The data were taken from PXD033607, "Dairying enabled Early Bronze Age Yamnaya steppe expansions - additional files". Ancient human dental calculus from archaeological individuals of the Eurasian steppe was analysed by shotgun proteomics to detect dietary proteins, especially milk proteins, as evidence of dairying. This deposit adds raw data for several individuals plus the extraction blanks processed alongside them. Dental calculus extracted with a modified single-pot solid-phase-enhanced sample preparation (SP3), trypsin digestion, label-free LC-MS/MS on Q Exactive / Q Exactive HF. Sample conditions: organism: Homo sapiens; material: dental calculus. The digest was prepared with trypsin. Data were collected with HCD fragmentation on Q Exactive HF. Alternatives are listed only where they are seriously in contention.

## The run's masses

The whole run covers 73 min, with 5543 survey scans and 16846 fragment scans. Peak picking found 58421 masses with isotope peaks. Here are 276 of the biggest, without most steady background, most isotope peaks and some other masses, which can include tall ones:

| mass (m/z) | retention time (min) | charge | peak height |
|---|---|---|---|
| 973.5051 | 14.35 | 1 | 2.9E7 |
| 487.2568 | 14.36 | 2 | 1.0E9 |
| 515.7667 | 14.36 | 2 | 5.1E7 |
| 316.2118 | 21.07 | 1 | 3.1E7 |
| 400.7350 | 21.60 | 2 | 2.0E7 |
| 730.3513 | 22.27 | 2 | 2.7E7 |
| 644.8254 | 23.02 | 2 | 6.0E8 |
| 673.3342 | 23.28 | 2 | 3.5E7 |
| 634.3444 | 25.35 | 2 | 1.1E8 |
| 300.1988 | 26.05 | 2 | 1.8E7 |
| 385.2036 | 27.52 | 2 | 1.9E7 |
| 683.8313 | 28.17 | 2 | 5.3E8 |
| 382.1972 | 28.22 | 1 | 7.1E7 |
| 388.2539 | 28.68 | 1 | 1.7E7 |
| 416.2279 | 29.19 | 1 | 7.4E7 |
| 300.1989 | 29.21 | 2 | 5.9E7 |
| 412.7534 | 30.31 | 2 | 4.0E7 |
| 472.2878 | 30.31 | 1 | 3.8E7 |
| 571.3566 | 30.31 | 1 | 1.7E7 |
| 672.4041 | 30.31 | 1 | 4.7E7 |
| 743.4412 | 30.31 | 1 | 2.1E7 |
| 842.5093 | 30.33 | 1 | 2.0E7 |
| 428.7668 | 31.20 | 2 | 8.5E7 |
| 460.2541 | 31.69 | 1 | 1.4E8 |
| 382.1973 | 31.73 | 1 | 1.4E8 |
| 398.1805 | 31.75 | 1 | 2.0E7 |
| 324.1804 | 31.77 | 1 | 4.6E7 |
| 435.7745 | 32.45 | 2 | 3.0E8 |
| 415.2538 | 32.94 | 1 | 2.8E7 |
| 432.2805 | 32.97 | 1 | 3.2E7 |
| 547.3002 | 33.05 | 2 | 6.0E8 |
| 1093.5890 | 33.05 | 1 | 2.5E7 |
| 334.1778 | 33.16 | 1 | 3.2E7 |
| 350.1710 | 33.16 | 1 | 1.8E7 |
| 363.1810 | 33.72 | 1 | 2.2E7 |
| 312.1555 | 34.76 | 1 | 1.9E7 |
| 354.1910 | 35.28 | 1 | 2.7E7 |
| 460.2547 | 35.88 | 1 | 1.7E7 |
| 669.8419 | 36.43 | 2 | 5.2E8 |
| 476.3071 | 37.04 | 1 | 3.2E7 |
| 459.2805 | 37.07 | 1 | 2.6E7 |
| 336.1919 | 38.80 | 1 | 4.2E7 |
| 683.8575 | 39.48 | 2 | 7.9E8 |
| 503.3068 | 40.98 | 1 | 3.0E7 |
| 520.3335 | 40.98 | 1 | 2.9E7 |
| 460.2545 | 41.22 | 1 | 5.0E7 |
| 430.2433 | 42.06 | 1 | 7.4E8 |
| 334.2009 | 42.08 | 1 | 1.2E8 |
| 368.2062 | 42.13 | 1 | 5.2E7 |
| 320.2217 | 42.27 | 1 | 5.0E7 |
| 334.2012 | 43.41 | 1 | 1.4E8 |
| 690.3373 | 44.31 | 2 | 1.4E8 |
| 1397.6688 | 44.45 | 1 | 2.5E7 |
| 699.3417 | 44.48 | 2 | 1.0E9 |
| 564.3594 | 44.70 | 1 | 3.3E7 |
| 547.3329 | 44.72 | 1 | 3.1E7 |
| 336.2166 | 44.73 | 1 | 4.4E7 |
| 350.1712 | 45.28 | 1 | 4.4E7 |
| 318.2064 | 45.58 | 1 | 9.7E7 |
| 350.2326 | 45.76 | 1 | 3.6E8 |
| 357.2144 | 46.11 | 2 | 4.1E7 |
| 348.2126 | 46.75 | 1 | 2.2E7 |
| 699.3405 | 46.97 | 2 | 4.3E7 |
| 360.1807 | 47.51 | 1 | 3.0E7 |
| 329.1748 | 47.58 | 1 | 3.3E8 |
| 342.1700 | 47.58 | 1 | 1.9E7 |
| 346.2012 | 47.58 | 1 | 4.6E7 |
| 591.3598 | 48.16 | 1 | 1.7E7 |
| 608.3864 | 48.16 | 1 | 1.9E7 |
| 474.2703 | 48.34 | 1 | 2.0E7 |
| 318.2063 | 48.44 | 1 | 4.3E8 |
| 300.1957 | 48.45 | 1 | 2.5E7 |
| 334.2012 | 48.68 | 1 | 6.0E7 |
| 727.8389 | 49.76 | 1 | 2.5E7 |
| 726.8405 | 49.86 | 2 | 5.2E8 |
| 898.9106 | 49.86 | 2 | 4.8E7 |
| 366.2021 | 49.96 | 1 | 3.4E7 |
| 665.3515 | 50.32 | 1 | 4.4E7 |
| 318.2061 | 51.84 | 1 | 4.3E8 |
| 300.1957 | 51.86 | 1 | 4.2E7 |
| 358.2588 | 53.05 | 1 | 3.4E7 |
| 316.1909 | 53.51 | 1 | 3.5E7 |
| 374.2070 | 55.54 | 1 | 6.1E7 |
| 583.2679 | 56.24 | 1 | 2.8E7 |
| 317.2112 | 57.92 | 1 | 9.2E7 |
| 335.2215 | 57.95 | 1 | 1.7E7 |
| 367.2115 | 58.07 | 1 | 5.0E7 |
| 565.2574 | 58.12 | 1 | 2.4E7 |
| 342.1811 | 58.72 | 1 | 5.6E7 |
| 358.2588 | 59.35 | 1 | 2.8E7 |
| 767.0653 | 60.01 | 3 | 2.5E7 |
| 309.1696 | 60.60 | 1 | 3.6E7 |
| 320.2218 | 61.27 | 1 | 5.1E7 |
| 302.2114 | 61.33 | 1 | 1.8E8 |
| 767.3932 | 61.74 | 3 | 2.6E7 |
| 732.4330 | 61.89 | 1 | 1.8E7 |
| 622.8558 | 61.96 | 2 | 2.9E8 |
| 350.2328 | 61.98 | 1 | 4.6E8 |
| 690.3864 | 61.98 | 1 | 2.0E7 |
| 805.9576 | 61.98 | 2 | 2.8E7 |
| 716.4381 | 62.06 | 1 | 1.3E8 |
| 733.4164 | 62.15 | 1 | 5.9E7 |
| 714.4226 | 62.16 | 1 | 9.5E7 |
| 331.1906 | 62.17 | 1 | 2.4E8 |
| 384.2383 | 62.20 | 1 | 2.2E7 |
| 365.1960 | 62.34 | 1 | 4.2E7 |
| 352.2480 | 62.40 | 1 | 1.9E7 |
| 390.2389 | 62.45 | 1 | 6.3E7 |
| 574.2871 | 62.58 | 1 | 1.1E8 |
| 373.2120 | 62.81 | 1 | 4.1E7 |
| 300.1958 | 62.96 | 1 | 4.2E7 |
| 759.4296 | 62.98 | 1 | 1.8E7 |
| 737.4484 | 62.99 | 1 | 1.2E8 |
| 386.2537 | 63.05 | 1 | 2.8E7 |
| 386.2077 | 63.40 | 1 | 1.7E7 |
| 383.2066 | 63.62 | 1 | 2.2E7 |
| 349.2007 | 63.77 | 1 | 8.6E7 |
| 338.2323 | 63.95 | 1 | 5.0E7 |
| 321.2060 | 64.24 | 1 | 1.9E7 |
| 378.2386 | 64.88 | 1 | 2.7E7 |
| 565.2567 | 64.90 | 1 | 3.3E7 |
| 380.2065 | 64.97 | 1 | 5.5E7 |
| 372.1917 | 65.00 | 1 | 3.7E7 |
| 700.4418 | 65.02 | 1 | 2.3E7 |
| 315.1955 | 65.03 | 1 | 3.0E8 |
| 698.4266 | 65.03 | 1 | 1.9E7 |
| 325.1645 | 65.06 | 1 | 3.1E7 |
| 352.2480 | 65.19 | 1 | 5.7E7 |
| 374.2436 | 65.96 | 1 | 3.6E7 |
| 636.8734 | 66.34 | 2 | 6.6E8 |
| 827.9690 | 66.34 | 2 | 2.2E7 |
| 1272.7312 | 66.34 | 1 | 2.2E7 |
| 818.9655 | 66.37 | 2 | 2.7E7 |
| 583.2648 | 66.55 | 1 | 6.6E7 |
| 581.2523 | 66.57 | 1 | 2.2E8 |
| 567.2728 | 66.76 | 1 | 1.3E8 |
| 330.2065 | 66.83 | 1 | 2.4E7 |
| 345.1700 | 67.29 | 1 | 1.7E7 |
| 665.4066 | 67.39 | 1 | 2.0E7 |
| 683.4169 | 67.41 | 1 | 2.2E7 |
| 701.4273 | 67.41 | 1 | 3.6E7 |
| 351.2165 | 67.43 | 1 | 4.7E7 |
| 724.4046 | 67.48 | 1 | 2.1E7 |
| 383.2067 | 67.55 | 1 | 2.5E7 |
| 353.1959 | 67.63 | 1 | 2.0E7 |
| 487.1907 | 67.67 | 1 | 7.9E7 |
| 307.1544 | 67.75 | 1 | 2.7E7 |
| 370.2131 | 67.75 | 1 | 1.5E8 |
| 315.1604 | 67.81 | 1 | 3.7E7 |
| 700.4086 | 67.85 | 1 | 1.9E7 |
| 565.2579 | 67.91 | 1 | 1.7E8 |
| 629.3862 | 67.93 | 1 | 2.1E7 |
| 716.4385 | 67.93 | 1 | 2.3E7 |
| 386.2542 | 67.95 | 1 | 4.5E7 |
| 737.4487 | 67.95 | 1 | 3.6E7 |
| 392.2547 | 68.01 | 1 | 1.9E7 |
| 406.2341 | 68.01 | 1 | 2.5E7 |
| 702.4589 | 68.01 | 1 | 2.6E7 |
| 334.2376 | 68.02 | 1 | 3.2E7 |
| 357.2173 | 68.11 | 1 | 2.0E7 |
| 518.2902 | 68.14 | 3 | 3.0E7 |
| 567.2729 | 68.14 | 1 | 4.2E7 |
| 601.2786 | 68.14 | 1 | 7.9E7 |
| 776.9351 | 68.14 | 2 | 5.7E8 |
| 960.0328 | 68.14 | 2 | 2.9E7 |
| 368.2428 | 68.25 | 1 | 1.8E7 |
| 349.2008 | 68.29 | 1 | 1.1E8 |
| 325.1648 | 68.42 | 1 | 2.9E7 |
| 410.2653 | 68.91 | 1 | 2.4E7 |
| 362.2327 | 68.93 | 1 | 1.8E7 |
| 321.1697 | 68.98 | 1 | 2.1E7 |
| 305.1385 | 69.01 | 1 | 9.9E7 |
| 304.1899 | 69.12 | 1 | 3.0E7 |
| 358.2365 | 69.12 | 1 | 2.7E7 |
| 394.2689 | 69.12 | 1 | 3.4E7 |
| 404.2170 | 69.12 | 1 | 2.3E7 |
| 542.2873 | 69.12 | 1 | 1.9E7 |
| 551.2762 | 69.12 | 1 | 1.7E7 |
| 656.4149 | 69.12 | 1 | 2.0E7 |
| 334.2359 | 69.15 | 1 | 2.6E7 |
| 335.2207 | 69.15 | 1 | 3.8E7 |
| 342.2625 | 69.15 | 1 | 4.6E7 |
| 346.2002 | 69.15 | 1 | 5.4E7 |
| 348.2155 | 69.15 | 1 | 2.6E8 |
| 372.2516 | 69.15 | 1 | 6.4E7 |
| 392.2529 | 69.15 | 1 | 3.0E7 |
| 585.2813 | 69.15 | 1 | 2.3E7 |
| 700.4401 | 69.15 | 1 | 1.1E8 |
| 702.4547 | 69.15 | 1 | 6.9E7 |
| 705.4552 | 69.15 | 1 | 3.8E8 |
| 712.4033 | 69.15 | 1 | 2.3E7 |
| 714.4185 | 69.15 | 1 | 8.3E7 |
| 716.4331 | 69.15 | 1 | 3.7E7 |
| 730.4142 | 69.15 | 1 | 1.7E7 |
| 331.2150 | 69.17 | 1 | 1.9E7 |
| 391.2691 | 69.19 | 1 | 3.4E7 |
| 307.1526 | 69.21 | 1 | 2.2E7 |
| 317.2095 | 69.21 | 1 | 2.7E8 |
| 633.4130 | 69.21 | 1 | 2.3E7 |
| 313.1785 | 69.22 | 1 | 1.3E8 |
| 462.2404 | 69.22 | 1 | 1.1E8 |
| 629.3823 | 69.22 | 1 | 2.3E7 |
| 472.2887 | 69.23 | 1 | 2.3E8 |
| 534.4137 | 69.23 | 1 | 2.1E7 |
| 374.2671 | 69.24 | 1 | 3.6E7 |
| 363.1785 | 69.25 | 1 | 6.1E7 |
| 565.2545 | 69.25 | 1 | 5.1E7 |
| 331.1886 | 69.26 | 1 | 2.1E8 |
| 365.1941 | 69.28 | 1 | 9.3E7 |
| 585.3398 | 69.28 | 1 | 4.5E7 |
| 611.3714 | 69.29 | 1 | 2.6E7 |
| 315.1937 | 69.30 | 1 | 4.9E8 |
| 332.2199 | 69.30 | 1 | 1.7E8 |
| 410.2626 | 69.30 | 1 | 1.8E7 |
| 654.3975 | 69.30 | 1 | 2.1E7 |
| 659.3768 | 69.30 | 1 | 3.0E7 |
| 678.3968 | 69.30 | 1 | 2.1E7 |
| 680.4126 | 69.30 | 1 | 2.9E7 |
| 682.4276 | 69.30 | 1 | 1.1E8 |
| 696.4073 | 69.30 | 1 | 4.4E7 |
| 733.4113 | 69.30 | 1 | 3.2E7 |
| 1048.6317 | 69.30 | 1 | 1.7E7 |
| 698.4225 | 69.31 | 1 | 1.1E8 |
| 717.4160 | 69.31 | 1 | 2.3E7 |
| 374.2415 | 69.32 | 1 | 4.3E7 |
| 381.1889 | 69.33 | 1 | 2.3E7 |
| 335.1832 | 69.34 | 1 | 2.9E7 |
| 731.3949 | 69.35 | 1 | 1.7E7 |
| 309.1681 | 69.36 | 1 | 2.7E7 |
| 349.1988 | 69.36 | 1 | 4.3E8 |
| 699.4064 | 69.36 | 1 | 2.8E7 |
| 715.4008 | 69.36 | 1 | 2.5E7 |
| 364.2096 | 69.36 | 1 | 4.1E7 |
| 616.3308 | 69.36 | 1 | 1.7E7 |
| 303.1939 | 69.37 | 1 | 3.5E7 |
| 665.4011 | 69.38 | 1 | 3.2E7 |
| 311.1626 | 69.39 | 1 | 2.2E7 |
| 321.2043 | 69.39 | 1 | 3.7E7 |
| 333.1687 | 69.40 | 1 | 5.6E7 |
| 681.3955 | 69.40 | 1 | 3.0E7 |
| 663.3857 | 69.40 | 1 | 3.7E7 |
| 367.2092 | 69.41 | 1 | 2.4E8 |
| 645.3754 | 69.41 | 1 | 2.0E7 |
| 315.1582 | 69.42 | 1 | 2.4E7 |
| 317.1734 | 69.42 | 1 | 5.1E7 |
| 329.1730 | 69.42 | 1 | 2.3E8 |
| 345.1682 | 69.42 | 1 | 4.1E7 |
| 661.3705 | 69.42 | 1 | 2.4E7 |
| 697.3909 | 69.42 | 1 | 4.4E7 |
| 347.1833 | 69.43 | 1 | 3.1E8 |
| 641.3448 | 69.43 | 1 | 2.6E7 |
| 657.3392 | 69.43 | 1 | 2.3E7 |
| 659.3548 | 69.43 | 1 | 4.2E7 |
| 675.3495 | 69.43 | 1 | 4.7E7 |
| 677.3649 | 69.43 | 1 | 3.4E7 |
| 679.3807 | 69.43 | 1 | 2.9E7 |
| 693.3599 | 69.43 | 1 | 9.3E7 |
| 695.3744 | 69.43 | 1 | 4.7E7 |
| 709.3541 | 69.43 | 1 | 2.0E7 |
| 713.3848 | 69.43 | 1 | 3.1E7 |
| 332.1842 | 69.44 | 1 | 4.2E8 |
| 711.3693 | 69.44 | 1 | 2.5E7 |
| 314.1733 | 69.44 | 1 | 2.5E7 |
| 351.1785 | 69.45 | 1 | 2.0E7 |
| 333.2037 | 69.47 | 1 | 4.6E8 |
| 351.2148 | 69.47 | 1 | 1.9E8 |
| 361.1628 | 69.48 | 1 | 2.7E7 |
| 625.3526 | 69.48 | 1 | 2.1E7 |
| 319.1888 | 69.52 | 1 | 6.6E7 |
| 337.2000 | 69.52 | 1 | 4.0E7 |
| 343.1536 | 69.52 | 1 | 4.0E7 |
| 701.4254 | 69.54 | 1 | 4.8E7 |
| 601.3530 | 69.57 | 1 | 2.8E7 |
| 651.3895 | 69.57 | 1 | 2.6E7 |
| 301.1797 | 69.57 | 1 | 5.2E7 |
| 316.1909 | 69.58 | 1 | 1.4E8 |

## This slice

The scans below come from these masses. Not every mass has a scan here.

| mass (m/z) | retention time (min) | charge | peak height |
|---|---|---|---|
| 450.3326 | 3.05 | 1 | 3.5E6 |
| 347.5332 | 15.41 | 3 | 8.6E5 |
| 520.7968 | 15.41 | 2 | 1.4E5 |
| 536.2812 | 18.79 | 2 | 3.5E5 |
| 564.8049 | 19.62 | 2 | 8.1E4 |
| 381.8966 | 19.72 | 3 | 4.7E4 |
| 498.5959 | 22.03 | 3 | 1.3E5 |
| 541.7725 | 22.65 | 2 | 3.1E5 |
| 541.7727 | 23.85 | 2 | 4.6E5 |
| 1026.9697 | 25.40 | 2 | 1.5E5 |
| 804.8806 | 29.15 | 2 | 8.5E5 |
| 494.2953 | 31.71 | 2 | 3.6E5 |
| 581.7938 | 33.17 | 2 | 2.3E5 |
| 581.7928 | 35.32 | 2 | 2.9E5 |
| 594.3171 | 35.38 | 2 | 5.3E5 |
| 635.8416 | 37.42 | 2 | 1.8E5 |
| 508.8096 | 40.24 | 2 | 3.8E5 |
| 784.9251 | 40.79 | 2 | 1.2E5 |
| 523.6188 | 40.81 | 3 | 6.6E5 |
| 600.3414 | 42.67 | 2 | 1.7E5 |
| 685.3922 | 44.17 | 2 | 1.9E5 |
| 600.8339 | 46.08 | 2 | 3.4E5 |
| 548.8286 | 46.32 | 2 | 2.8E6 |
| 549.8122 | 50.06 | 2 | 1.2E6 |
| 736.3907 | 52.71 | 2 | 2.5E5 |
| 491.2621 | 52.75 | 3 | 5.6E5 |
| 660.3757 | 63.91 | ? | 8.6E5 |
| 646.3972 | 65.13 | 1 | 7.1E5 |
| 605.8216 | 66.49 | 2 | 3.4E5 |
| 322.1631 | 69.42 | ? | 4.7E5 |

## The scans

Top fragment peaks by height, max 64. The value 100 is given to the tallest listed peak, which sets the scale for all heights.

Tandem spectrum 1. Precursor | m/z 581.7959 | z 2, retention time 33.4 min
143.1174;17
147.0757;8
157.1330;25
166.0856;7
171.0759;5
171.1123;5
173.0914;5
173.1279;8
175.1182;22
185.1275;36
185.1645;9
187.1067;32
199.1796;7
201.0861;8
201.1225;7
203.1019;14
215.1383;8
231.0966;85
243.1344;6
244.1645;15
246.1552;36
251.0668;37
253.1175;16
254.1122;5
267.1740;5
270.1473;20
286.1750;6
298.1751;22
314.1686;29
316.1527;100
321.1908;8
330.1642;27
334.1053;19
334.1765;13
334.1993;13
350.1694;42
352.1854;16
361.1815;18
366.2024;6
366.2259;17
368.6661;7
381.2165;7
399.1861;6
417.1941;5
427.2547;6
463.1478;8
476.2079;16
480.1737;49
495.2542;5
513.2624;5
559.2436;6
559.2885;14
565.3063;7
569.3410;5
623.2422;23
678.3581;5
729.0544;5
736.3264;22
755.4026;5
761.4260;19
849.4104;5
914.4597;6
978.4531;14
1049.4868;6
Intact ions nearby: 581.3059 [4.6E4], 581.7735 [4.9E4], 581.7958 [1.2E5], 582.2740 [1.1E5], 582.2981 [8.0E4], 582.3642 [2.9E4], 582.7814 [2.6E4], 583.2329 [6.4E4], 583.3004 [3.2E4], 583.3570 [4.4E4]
Candidates: {"IAEILM[+15.9949]N[+0.9840]DAR": "99%"}
Peak assignments:
a2 157.1330
y1 175.1182
b2 185.1275
y2 246.1552
a3 286.1750
b3 314.1686
y3 361.1815
y6++ 368.6661
b4 427.2547
y4 476.2079
y5-CH4SO 559.2436
y5 623.2422
y6 736.3264
y7 849.4104
y8-CH4SO 914.4597
y8 978.4531
y9 1049.4868

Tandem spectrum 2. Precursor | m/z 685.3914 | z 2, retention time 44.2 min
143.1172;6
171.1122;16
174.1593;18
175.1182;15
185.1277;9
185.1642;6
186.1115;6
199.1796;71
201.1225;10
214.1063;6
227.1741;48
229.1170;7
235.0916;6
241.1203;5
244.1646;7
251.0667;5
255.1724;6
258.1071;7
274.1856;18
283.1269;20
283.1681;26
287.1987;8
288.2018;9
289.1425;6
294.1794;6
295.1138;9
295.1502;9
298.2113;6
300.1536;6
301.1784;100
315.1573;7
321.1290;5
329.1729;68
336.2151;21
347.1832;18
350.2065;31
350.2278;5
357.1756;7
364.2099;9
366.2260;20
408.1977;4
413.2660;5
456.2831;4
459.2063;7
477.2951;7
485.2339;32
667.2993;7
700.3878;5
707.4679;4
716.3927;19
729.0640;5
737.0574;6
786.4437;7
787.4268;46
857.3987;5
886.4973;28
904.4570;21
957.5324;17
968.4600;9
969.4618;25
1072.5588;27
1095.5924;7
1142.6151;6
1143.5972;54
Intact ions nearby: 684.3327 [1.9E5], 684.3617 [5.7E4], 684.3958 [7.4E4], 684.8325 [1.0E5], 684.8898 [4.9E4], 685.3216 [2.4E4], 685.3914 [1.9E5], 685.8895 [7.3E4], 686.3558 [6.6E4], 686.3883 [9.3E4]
Candidates: {"IIADAVAEGLIER": "99%"}
Peak assignments:
y1 175.1182
a2 199.1796
b2 227.1741
ADA internal 258.1071
b3 298.2113
IAD internal 300.1536
ADAV internal 357.1756
y6 716.3927
y7 787.4268
y8 886.4973
y9 957.5324
y10 1072.5588
y11 1143.5972

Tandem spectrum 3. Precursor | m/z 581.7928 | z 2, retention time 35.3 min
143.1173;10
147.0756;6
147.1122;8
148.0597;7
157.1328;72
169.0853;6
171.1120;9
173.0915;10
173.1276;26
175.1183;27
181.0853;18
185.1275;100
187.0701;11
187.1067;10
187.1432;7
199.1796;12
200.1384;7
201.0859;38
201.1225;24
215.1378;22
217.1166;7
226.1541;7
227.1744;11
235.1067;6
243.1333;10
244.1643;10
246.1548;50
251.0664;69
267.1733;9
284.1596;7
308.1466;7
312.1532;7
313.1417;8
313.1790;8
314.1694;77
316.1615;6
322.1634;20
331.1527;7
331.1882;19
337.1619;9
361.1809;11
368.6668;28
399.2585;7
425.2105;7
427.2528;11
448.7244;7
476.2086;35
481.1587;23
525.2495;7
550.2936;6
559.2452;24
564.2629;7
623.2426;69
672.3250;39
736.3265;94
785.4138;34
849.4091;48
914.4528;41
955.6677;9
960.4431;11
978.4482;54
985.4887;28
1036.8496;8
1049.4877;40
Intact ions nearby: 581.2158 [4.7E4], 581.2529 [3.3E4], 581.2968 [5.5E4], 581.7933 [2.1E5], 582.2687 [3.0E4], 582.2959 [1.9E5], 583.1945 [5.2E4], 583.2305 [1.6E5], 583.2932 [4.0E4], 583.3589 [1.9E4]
The same precursor as scan 1, but 2 min later. The peaks in common include scan 1's y3, y4, y5, y6, y6++, y7, y8 and y9.
Candidates: {"IAEILM[+15.9949]N[+0.9840]DAR": "99%"}
Peak assignments:
a2 157.1328
AE-CO internal 173.0915
y1 175.1183
b2 185.1275
DA internal 187.0701
IL-CO internal 199.1796
AE internal 201.0859
EI-CO internal 215.1378
IL internal 227.1744
EI internal 243.1333
y2 246.1548
b3 314.1694
y3 361.1809
y6++ 368.6668
a4 399.2585
y7++ 425.2105
b4 427.2528
y4 476.2086
y9++ 525.2495
y5-CH4SO 559.2452
y5 623.2426
y6-CH4SO 672.3250
y6 736.3265
y7-CH4SO 785.4138
y7 849.4091
y8-CH4SO 914.4528
y8-H2O 960.4431
y8 978.4482
y9-CH4SO 985.4887
y9 1049.4877

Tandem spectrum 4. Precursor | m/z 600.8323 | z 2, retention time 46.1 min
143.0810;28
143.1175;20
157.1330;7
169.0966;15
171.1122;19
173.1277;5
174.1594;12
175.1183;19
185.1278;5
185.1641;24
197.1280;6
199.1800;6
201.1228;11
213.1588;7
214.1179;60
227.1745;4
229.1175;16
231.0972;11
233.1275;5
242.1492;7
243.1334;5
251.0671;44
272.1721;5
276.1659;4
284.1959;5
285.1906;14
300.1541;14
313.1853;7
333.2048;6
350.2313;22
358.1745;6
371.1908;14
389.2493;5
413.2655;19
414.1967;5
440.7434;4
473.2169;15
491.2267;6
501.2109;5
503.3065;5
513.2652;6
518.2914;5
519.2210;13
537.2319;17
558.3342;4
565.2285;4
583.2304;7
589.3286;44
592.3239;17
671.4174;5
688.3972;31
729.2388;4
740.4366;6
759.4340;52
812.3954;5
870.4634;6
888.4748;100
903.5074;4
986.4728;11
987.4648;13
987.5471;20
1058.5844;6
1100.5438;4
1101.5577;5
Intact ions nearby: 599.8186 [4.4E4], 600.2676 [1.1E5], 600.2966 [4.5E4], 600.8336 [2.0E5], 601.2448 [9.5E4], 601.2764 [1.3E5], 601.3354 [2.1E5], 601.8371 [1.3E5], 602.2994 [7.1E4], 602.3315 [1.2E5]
Candidates: {"AAAVEAVAQ[+0.9840]LTR": "99%"}
Peak assignments:
b2 143.0810
AV-CO internal 143.1175
AV internal 171.1122
y1 175.1183
VE-CO internal 201.1228
b3 214.1179
VE internal 229.1175
AAV internal 242.1492
Q[+0.9840]L internal 243.1334
y2 276.1659
a4 285.1906
AVE internal 300.1541
b4 313.1853
AAVE internal 371.1908
y3 389.2493
b6 513.2652
y4 518.2914
y5 589.3286
y6 688.3972
y7 759.4340
y8-H2O 870.4634
y8 888.4748
y9 987.5471
y10 1058.5844

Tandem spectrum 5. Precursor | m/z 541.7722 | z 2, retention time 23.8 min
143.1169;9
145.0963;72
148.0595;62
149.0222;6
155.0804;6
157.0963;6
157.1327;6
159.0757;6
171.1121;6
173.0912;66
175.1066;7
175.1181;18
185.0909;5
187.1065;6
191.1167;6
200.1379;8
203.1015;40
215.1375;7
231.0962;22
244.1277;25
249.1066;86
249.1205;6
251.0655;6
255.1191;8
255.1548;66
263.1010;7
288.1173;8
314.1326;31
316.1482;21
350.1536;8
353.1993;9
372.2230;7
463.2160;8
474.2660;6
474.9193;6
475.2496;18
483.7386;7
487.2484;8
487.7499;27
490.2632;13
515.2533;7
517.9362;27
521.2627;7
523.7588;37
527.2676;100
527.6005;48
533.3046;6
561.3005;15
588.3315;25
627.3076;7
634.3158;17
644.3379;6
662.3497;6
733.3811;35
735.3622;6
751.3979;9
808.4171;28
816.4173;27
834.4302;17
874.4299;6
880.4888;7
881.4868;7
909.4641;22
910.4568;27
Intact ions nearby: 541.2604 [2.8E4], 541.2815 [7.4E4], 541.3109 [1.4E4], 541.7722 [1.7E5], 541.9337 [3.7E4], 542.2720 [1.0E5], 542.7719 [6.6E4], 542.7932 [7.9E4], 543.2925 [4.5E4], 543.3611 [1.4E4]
Candidates: {"TAAKDFVTTE": "99%"}
Peak assignments:
a2 145.0963
y1 148.0595
b2-H2O 155.0804
b2 173.0912
y2-H2O 231.0962
b3 244.1277
y2 249.1066
y3 350.1536
b4 372.2230
DFVT internal 463.2160
b5 487.2484
KDFV internal 490.2632
b6 634.3158
b7 733.3811
b8-H2O 816.4173
b8 834.4302

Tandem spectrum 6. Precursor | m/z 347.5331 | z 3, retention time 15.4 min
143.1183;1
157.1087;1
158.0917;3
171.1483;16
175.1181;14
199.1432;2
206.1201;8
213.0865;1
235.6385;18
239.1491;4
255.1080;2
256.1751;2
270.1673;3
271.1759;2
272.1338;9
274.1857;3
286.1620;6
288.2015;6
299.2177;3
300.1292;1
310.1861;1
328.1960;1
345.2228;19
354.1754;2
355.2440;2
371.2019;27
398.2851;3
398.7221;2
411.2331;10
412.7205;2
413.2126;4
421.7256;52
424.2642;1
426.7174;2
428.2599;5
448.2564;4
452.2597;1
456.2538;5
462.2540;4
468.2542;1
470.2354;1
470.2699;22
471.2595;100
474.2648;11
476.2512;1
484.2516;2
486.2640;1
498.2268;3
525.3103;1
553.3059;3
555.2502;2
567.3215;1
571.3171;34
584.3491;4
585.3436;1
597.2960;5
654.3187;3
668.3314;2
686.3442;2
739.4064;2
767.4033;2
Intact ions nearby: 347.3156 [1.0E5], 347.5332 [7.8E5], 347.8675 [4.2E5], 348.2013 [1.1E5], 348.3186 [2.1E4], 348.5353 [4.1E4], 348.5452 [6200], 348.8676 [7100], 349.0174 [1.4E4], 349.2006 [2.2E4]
Candidates: {"VDGVVPEAVR": "90%"}
Peak assignments:
y1-H2O 157.1087
y1-NH3 158.0917
VV-CO internal 171.1483
y1 175.1181
VV internal 199.1432
y2-H2O 256.1751
y2 274.1857
y5++ 286.1620
y3-NH3 328.1960
y3 345.2228
y4-H2O 456.2538
y4 474.2648
y5-H2O 553.3059
y5 571.3171

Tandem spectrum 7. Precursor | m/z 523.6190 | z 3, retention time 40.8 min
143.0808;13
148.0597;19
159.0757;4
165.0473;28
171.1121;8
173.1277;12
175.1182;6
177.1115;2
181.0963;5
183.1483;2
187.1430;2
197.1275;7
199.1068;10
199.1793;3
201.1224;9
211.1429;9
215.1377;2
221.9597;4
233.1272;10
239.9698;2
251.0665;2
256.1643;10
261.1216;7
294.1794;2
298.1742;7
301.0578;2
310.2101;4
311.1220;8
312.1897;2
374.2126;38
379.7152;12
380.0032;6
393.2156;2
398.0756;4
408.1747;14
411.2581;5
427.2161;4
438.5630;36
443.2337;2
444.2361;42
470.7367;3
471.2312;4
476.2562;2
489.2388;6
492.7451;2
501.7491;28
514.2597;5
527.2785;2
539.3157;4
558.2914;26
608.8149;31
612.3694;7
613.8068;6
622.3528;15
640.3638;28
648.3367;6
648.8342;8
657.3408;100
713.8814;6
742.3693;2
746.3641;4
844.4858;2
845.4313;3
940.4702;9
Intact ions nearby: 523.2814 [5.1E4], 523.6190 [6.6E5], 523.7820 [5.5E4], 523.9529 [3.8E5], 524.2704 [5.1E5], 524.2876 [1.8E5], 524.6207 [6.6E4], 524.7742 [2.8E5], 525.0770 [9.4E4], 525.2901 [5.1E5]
Candidates: {"AALPTLN[+0.9840]ELRDAGAR": "99%"}
Peak assignments:
b2 143.0808
PT-CO internal 171.1121
y1 175.1182
PT-H2O internal 181.0963
LP-CO internal 183.1483
TL-CO internal 187.1430
TL-H2O internal 197.1275
PT internal 199.1068
LP internal 211.1429
TL internal 215.1377
b3 256.1643
LPT-H2O internal 294.1794
LPT internal 312.1897
y4 374.2126
y7++ 379.7152
PTLN[+0.9840] internal 427.2161
y12+++ 438.5630
y8++ 444.2361
y5-H2O 471.2312
y13+++ 476.2562
y5 489.2388
y9-H2O++ 492.7451
y9++ 501.7491
N[+0.9840]ELR internal 514.2597
y10++ 558.2914
y11++ 608.8149
y12-H2O++ 648.3367
y12-H2O++ 13C 648.8342
y12++ 657.3408
y13++ 713.8814

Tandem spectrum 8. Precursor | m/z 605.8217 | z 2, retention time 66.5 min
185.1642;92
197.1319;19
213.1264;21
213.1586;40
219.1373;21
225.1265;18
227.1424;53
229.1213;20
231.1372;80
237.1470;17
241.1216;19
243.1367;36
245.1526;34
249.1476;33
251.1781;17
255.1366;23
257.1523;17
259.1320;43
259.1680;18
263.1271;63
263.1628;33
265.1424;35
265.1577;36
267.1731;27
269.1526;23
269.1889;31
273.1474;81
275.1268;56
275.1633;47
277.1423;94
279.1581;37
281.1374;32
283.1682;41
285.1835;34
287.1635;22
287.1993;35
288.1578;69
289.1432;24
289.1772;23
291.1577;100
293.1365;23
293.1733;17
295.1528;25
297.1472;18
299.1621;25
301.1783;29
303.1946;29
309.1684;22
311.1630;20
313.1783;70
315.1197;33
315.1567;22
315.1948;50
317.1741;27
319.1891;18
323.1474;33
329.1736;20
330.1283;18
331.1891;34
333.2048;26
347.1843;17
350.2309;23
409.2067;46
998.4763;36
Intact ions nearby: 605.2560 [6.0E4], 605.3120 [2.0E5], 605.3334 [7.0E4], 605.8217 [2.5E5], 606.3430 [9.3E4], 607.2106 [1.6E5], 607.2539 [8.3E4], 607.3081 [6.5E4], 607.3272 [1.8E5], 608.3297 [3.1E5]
Candidates: no reliable match

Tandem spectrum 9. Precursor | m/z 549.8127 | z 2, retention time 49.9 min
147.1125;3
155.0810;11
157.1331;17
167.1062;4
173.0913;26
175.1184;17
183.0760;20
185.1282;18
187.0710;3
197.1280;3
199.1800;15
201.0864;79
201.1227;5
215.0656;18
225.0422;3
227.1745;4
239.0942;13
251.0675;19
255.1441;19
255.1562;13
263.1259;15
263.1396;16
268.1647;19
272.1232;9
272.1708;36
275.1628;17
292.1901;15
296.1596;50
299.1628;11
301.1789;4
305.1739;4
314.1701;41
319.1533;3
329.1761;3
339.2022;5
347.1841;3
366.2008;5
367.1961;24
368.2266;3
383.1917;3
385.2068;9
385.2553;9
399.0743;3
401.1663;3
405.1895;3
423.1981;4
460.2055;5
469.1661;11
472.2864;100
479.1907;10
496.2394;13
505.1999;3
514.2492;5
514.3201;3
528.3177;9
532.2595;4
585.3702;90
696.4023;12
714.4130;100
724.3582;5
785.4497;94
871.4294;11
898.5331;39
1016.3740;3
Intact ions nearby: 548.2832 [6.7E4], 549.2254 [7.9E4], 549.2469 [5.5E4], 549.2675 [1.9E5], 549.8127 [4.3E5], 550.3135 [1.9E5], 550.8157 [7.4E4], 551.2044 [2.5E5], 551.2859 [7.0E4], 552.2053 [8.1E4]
Candidates: {"Q[+0.9840]ALAQ[+0.9840]ISLPR": "99%"}
Peak assignments:
AL-CO internal 157.1331
a2 173.0913
y1 175.1184
b2-H2O 183.0760
AL internal 185.1282
b2 201.0864
IS internal 201.1227
y2-NH3 255.1441
y2 272.1708
b3-H2O 296.1596
b3 314.1701
b4-H2O 367.1961
y3-NH3 368.2266
b4 385.2068
y3 385.2553
y4 472.2864
b5-H2O 496.2394
b5 514.2492
y5 585.3702
y6-H2O 696.4023
y6 714.4130
y7 785.4497
y8 898.5331

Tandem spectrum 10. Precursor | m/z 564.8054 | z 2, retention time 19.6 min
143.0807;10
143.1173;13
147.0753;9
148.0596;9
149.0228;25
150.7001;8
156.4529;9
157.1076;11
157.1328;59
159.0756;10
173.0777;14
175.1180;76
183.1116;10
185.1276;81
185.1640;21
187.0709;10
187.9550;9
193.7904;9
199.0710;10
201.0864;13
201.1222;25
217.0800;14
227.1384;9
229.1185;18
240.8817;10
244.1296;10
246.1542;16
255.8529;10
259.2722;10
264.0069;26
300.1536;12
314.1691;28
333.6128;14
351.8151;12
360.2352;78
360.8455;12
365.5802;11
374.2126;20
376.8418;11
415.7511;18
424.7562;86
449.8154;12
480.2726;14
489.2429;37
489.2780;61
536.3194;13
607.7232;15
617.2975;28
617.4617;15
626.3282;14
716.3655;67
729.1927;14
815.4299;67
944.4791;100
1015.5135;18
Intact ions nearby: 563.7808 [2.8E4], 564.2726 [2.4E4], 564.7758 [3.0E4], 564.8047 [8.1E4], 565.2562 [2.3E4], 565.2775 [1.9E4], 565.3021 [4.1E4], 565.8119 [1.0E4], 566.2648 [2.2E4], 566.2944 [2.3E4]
Candidates: {"IAQ[+0.9840]VVQDQAR": "99%"}
Peak assignments:
y1-H2O 157.1076
a2 157.1328
y1 175.1180
b2 185.1276
AQ[+0.9840] internal 201.0864
Q[+0.9840]V-CO internal 201.1222
Q[+0.9840]V internal 229.1185
y2 246.1542
AQ[+0.9840]V internal 300.1536
b3 314.1691
y3 374.2126
y4 489.2429
y5 617.2975
y6 716.3655
y7 815.4299
y8 944.4791
y9 1015.5135

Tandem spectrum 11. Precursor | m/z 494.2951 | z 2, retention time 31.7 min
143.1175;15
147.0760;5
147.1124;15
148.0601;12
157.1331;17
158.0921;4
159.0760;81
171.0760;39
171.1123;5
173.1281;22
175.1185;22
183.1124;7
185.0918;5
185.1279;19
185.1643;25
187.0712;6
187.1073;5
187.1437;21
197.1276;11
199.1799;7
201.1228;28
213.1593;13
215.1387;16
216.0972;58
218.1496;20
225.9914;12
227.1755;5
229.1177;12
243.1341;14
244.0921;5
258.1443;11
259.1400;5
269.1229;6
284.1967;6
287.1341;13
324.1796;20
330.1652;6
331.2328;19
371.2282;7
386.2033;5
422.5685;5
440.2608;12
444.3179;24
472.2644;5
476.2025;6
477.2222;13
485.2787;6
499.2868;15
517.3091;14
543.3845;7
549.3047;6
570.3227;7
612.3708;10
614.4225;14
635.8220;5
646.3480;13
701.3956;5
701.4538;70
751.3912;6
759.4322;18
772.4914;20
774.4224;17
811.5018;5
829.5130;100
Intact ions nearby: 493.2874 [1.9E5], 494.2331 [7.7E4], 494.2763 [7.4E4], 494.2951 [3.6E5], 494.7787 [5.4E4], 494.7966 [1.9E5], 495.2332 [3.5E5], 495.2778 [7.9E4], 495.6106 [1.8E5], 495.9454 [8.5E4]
Candidates: {"SAGASAVLLAK": "99%"}
Peak assignments:
AV-CO internal 143.1175
y1 147.1124
LA-CO internal 157.1331
b2 159.0760
AV internal 171.1123
LA internal 185.1279
VL-CO internal 185.1643
LL-CO internal 199.1799
y2-NH3 201.1228
VL internal 213.1593
b3 216.0972
y2 218.1496
LL internal 227.1755
SAV internal 258.1443
a4 259.1400
b4-H2O 269.1229
AVL internal 284.1967
b4 287.1341
y3 331.2328
SAVL internal 371.2282
y4 444.3179
y5 543.3845
y6 614.4225
y7 701.4538
y8 772.4914
y9-H2O 811.5018
y9 829.5130

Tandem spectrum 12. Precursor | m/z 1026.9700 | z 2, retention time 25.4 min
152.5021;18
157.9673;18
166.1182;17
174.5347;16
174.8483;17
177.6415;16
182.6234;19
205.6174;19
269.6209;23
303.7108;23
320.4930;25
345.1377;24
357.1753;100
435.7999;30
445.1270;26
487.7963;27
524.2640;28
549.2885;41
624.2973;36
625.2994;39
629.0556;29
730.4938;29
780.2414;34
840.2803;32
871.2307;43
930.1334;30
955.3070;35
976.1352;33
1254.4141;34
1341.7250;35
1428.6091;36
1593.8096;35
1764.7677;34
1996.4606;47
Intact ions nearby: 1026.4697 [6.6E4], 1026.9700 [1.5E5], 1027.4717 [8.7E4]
Candidates: {"M[+15.9949]RFTSGTGSEVQMGYAEGK with an M+1 precursor": "30%", "MRFTSGTGSEVQM[+15.9949]GYAEGK with an M+1 precursor": "5%", "anything else": "65%"}
Peak assignments, taking the likeliest candidate:
y6 624.2973
y6 13C 625.2994
b13 1428.6091

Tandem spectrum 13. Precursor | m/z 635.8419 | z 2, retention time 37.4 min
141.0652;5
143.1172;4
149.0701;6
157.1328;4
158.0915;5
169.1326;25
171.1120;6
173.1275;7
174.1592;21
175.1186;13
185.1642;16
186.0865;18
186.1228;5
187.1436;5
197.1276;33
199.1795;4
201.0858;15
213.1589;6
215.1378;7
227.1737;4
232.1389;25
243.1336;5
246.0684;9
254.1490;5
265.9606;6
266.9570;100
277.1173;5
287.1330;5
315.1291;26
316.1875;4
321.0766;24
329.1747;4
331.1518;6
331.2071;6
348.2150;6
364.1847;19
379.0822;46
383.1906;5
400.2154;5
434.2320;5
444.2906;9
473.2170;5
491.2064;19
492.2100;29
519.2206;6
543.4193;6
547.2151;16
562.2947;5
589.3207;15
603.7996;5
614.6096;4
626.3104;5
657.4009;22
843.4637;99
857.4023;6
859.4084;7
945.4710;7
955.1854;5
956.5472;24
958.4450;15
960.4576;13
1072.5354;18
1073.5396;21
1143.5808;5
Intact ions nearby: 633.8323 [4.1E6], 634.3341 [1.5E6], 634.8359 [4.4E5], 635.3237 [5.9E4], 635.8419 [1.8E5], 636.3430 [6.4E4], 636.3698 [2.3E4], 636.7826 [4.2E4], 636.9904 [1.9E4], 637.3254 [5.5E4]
Candidates: {"GGAEIGENVIVGR": "99%"}
Peak assignments:
a3 158.0915
y1 175.1186
b3 186.0865
y2 232.1389
a4 287.1330
b4 315.1291
y3 331.2071
y4 444.2906
y6 657.4009
y8 843.4637
y9 956.5472

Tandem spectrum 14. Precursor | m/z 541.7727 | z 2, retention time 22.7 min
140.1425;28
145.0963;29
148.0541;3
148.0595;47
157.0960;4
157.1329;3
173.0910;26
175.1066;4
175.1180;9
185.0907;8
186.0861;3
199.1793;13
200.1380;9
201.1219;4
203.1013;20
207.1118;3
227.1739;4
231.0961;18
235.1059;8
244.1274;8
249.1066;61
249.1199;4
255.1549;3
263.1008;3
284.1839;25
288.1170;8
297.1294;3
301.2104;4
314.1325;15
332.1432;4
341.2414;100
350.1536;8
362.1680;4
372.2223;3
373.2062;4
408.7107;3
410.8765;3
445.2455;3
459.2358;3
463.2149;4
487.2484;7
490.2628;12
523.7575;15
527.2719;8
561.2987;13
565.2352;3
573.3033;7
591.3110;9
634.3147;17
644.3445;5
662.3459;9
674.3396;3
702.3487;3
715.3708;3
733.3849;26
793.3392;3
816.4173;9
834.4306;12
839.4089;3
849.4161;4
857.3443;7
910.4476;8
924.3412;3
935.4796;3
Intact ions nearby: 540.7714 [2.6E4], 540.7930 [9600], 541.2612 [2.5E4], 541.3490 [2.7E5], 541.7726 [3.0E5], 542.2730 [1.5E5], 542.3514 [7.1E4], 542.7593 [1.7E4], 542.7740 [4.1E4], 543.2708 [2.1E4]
Same precursor as scan 5. The peaks in common include scan 5's b4, b5, b6, b7, b8, y1, y2 and y3.
Candidates: {"TAAKDFVTTE": "99%"}
Peak assignments:
a2 145.0963
y1 148.0595
b2 173.0910
TT-CO internal 175.1066
TT-H2O internal 185.0907
AK internal 200.1380
VT internal 201.1219
TT internal 203.1013
y2-H2O 231.0961
DF-CO internal 235.1059
b3 244.1274
y2 249.1066
DF internal 263.1008
y3-H2O 332.1432
y3 350.1536
DFV internal 362.1680
b4 372.2223
b8-H2O++ 408.7107
b9-H2O++ 459.2358
DFVT internal 463.2149
b5 487.2484
KDFV internal 490.2628
b6 634.3147
b7-H2O 715.3708
b7 733.3849
b8-H2O 816.4173
b8 834.4306
y7 839.4089
y8 910.4476
b9 935.4796

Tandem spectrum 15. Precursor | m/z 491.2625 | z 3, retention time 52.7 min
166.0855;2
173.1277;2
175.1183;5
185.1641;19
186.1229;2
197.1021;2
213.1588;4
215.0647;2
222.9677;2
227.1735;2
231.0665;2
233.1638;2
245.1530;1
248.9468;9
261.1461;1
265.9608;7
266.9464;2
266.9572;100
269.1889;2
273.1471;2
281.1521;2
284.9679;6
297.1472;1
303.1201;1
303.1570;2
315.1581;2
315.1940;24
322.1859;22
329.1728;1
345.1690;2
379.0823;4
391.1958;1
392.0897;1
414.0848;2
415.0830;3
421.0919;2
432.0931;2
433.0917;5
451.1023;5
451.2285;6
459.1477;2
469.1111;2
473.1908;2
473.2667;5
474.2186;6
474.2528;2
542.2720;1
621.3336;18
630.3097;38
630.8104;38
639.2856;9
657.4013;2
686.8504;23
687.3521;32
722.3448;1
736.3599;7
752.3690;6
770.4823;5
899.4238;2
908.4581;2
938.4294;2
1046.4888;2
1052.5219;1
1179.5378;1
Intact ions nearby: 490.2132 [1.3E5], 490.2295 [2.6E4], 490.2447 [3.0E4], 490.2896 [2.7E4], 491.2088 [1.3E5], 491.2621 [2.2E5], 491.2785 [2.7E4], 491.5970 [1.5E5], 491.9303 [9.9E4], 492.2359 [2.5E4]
Candidates: {"VLGRFYDGIEFR": "99%"}
Peak assignments:
y1 175.1183
a2 185.1641
b2 213.1588
y2 322.1859
y3 451.2285
y5 621.3336
y10++ 630.3097
y10++ 13C 630.8104
y11++ 686.8504
y11++ 13C 687.3521
y6 736.3599
y7 899.4238
b8 908.4581
y8 1046.4888

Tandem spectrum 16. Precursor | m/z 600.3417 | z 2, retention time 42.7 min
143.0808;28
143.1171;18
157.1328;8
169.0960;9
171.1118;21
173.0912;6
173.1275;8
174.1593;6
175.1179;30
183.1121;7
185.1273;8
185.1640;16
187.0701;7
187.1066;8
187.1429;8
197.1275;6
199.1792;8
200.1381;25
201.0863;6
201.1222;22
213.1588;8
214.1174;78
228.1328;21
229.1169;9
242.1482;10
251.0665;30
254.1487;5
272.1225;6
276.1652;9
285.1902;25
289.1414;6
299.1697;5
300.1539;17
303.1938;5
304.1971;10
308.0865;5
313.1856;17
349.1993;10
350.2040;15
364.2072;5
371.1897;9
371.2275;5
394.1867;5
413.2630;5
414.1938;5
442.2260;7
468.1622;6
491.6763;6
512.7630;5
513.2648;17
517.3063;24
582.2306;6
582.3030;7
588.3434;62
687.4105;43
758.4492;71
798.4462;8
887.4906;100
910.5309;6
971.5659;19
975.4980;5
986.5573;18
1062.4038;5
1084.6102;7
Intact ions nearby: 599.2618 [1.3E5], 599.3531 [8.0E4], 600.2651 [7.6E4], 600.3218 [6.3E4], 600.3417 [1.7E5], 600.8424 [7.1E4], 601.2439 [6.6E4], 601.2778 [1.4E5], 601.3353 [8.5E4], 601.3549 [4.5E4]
Compared with scan 4, this peptide measures about 0.98 Da lighter. The peaks in common include that scan's b2, b3, b4, b6, y1 and y2. Moved by the same mass: scan 4's y4 to 517.3063, y5 to 588.3434, y6 to 687.4105, y7 to 758.4492, y8 to 887.4906.
Candidates: {"AAAVEAVAQLTR": "99%"}
Peak assignments:
b2 143.0808
AV-CO internal 143.1171
AV internal 171.1118
EA-CO internal 173.0912
y1 175.1179
EA internal 201.0863
VE-CO internal 201.1222
b3 214.1174
VE internal 229.1169
QL internal 242.1482
y2 276.1652
a4 285.1902
VAQ internal 299.1697
AVE internal 300.1539
b4 313.1856
AAVE internal 371.1897
b5 442.2260
b6 513.2648
y4 517.3063
y5 588.3434
y6 687.4105
y7 758.4492
y8 887.4906
y9 986.5573

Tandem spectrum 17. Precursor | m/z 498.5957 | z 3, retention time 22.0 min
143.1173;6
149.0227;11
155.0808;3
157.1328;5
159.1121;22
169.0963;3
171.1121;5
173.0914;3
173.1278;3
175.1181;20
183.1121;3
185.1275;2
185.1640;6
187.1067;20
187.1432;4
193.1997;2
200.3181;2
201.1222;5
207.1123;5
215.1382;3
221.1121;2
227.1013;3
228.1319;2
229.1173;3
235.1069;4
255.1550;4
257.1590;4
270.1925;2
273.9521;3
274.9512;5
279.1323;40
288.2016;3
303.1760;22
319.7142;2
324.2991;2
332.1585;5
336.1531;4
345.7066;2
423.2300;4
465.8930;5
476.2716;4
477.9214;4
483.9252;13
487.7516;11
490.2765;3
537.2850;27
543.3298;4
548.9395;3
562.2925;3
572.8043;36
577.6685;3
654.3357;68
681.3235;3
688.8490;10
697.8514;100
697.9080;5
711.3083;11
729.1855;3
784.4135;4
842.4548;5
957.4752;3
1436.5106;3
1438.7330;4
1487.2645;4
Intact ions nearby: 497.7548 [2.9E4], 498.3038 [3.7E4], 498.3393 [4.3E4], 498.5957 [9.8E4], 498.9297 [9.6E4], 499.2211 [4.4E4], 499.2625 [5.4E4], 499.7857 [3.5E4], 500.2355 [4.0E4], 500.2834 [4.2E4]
Candidates: {"VSYAVESARVEQR": "99%"}
Peak assignments:
AV-CO internal 143.1173
a2 159.1121
b2-H2O 169.0963
AV internal 171.1121
y1 175.1181
b2 187.1067
VE-CO internal 201.1222
YA-CO internal 207.1123
VE internal 229.1173
YA internal 235.1069
y2 303.1760
b3-H2O 332.1585
y7++ 423.2300
y8++ 487.7516
y9++ 537.2850
y10++ 572.8043
y11++ 654.3357
y12-H2O++ 688.8490
y12++ 697.8514
y8-NH3 957.4752

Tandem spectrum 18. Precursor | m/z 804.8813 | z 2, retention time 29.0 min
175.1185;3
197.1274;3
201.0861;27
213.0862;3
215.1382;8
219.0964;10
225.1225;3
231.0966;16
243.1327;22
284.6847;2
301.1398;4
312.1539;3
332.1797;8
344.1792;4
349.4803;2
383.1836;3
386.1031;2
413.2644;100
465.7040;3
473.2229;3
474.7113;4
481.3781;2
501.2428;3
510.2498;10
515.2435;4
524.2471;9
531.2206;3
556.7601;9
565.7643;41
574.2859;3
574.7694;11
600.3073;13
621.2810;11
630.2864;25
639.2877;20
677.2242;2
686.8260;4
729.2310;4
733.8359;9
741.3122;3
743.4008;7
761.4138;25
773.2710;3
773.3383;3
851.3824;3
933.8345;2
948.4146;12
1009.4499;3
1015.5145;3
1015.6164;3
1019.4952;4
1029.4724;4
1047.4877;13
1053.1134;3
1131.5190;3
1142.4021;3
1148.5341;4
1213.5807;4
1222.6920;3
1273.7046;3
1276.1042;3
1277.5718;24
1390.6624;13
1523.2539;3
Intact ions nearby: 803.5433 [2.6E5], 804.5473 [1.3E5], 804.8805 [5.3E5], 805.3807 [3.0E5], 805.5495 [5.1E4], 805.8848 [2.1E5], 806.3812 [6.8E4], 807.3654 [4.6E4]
Candidates: {"EGGRTVGSGM[+15.9949]VTEIEA": "90%"}
Peak assignments:
y2-H2O 201.0861
TE-H2O internal 213.0862
EI-CO internal 215.1382
y2 219.0964
EI-H2O internal 225.1225
TE internal 231.0966
EI internal 243.1327
y3 332.1797
TEI internal 344.1792
b10-H2O++ 465.7040
TEIE internal 473.2229
b10++ 474.7113
b5 501.2428
b11-H2O++ 515.2435
b11++ 524.2471
b12-H2O++ 565.7643
b12++ 574.7694
b6 600.3073
b13-H2O++ 630.2864
b13++ 639.2877
b14-H2O++ 686.8260
b10 948.4146
y10 1009.4499
a11 1019.4952
b11-H2O 1029.4724
b11 1047.4877
b12-NH3 1131.5190
b12 1148.5341
b13-CH4SO 1213.5807
b13 1277.5718
b14 1390.6624

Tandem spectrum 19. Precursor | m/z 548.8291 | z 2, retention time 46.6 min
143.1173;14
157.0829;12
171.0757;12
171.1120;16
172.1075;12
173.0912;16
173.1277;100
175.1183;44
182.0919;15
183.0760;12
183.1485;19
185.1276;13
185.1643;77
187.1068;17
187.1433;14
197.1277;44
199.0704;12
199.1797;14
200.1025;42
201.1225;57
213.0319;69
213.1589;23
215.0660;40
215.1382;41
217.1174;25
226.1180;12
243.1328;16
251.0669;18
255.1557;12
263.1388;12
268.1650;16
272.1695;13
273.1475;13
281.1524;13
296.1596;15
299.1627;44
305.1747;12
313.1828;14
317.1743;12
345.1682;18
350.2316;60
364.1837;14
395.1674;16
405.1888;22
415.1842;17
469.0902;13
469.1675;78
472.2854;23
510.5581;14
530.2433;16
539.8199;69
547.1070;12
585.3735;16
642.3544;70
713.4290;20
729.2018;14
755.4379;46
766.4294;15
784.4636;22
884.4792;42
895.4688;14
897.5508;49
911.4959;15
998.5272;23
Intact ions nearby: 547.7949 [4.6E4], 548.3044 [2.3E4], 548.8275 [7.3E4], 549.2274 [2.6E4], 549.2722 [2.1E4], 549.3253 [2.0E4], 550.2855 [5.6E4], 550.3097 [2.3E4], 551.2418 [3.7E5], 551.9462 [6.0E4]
Compared with scan 9, the neutral mass is about 1.97 Da lighter. The peaks in common include that scan's y1, y2, y4 and y5.
Candidates: {"QALAQISLPR": "99%"}
Peak assignments:
a2 172.1075
y1 175.1183
b2-H2O 182.0919
b2-NH3 183.0760
b2 200.1025
y2 272.1695
b3-NH3 296.1596
b3 313.1828
y4 472.2854
precursor-H2O++ 539.8199
y5 585.3735
y6 713.4290
y7 784.4636
y8 897.5508

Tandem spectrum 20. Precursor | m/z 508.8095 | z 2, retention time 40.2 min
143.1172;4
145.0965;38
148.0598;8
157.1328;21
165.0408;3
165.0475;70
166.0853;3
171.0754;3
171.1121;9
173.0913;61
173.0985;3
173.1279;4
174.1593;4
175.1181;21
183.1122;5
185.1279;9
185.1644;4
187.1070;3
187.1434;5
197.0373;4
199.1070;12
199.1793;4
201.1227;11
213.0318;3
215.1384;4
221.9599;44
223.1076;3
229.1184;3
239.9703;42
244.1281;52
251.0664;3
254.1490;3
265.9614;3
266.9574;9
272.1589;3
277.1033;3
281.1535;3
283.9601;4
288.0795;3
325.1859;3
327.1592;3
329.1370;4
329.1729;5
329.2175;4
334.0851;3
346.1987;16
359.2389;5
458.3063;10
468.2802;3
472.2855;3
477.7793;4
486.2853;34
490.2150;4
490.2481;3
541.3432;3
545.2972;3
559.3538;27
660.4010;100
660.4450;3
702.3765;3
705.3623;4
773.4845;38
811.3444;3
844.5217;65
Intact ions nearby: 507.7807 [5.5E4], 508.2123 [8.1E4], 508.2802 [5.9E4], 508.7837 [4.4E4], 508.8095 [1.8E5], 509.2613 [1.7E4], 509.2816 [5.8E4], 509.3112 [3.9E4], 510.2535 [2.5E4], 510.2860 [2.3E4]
Candidates: {"TAAITTVLAR": "99%"}
Peak assignments:
a2 145.0965
AI-CO internal 157.1328
b2 173.0913
TV-CO internal 173.1279
y1 175.1181
TV-H2O internal 183.1122
AI internal 185.1279
IT-CO internal 187.1434
TV internal 201.1227
IT internal 215.1384
b3 244.1281
y3 359.2389
y4 458.3063
y5-H2O 541.3432
y5 559.3538
y6 660.4010
y7 773.4845
y8 844.5217

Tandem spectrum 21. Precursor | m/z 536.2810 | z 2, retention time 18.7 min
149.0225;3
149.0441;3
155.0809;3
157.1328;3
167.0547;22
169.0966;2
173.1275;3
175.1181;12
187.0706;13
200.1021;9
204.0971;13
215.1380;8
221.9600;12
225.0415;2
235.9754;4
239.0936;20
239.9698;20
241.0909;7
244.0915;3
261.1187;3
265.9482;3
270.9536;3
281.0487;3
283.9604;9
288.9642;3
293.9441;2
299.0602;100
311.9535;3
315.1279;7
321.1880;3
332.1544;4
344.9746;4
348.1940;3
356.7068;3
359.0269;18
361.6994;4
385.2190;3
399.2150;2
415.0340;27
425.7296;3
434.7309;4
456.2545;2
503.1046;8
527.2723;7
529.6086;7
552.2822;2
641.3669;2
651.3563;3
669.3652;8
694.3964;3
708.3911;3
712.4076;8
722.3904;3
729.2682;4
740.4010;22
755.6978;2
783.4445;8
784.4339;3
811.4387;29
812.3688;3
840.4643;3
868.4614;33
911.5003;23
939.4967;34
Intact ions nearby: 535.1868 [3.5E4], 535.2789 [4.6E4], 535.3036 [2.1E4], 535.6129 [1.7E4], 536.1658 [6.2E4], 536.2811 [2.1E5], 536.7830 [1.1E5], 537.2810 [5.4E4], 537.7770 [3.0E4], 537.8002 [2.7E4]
Candidates: {"EGLRNVAAGAN": "99%"}
Peak assignments:
b2 187.0706
AAG internal 200.1021
y2 204.0971
y3-NH3 244.0915
y3 261.1187
y4-NH3 315.1279
y4 332.1544
b7-H2O++ 361.6994
b9-H2O++ 425.7296
b9++ 434.7309
b4 456.2545
precursor-H2O++ 527.2723
b5-H2O 552.2822
a6 641.3669
b6-H2O 651.3563
b6 669.3652
a7 712.4076
b7-H2O 722.3904
b7 740.4010
a8 783.4445
b8 811.4387
a9 840.4643
b9 868.4614
a10 911.5003
b10 939.4967

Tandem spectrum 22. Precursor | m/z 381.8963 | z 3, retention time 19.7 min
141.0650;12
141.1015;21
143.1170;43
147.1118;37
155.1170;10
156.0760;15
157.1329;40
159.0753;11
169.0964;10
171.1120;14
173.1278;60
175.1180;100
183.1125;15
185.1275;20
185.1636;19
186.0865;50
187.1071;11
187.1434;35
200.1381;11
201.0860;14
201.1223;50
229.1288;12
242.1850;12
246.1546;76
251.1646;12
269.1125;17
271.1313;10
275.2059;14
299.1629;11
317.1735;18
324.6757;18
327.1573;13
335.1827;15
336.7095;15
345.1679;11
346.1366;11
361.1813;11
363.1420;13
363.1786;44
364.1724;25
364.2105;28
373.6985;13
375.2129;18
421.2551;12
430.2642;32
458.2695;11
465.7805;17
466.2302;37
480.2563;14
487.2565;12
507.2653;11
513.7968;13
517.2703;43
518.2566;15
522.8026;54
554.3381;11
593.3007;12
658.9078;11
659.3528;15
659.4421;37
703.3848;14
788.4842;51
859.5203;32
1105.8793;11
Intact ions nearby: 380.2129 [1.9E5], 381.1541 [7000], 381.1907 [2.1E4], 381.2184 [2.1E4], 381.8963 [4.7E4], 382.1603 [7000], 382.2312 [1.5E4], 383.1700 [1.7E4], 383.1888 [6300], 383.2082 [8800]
Candidates: {"VGGAAQ[+0.9840]TGLIKK": "99%"}
Peak assignments:
y1 147.1118
GGA internal 186.0865
y2 275.2059
y8-H2O++ 421.2551
y8++ 430.2642
y9++ 465.7805
y11-H2O++ 513.7968
y11++ 522.8026
y6 659.4421
y7 788.4842
y8 859.5203

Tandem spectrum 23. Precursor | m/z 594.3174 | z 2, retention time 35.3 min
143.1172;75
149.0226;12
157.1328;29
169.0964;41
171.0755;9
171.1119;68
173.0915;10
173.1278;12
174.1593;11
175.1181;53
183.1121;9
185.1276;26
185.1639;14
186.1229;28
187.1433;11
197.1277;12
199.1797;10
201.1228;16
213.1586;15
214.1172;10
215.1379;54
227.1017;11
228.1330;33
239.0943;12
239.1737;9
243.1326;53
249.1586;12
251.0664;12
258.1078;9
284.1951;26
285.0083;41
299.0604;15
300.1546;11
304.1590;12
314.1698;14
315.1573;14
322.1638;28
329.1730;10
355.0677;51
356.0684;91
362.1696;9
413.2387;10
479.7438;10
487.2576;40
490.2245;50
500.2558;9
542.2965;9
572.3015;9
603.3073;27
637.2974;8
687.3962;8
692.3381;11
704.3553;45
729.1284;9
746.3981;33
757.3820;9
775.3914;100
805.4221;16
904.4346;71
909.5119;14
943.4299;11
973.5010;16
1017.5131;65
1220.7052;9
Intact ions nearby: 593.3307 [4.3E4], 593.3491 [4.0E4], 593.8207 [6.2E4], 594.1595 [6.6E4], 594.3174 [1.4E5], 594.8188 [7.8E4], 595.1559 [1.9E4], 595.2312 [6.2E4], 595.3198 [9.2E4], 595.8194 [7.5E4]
Candidates: {"AVLEATLGEER": "99%"}
Peak assignments:
a2 143.1172
b2 171.1119
y1 175.1181
b3 284.1951
LGE internal 300.1546
y2 304.1590
LEA internal 314.1698
b4 413.2387
y4 490.2245
y9-H2O++ 500.2558
y5 603.3073
y6 704.3553
y7-H2O 757.3820
y7 775.3914
y8 904.4346
y9 1017.5131

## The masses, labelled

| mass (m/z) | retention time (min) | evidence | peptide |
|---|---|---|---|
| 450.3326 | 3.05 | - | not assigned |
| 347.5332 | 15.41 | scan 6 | VDGVVPEAVR |
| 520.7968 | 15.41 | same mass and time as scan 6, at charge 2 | VDGVVPEAVR |
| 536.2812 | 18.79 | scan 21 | EGLRNVAAGAN |
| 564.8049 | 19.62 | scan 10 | IAQ[+0.9840]VVQDQAR |
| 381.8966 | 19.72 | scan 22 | VGGAAQ[+0.9840]TGLIKK |
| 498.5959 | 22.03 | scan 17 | VSYAVESARVEQR |
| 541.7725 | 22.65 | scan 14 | TAAKDFVTTE |
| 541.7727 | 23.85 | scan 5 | TAAKDFVTTE |
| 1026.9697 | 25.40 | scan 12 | M[+15.9949]RFTSGTGSEVQMGYAEGK with an M+1 precursor (only a guess) |
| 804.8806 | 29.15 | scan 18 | EGGRTVGSGM[+15.9949]VTEIEA |
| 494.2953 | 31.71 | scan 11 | SAGASAVLLAK |
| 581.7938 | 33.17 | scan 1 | IAEILM[+15.9949]N[+0.9840]DAR |
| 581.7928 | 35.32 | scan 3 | IAEILM[+15.9949]N[+0.9840]DAR |
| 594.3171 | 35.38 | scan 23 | AVLEATLGEER |
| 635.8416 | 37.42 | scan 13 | GGAEIGENVIVGR |
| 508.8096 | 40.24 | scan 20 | TAAITTVLAR |
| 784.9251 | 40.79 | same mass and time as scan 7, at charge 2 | AALPTLN[+0.9840]ELRDAGAR |
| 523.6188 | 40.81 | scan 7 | AALPTLN[+0.9840]ELRDAGAR |
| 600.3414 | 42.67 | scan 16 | AAAVEAVAQLTR |
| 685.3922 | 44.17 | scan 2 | IIADAVAEGLIER |
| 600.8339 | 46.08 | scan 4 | AAAVEAVAQ[+0.9840]LTR |
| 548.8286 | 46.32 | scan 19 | QALAQISLPR |
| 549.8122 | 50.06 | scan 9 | Q[+0.9840]ALAQ[+0.9840]ISLPR |
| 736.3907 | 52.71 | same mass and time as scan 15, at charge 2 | VLGRFYDGIEFR |
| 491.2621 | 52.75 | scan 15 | VLGRFYDGIEFR |
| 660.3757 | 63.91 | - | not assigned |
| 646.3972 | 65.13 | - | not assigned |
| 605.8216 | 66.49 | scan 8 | not assigned |
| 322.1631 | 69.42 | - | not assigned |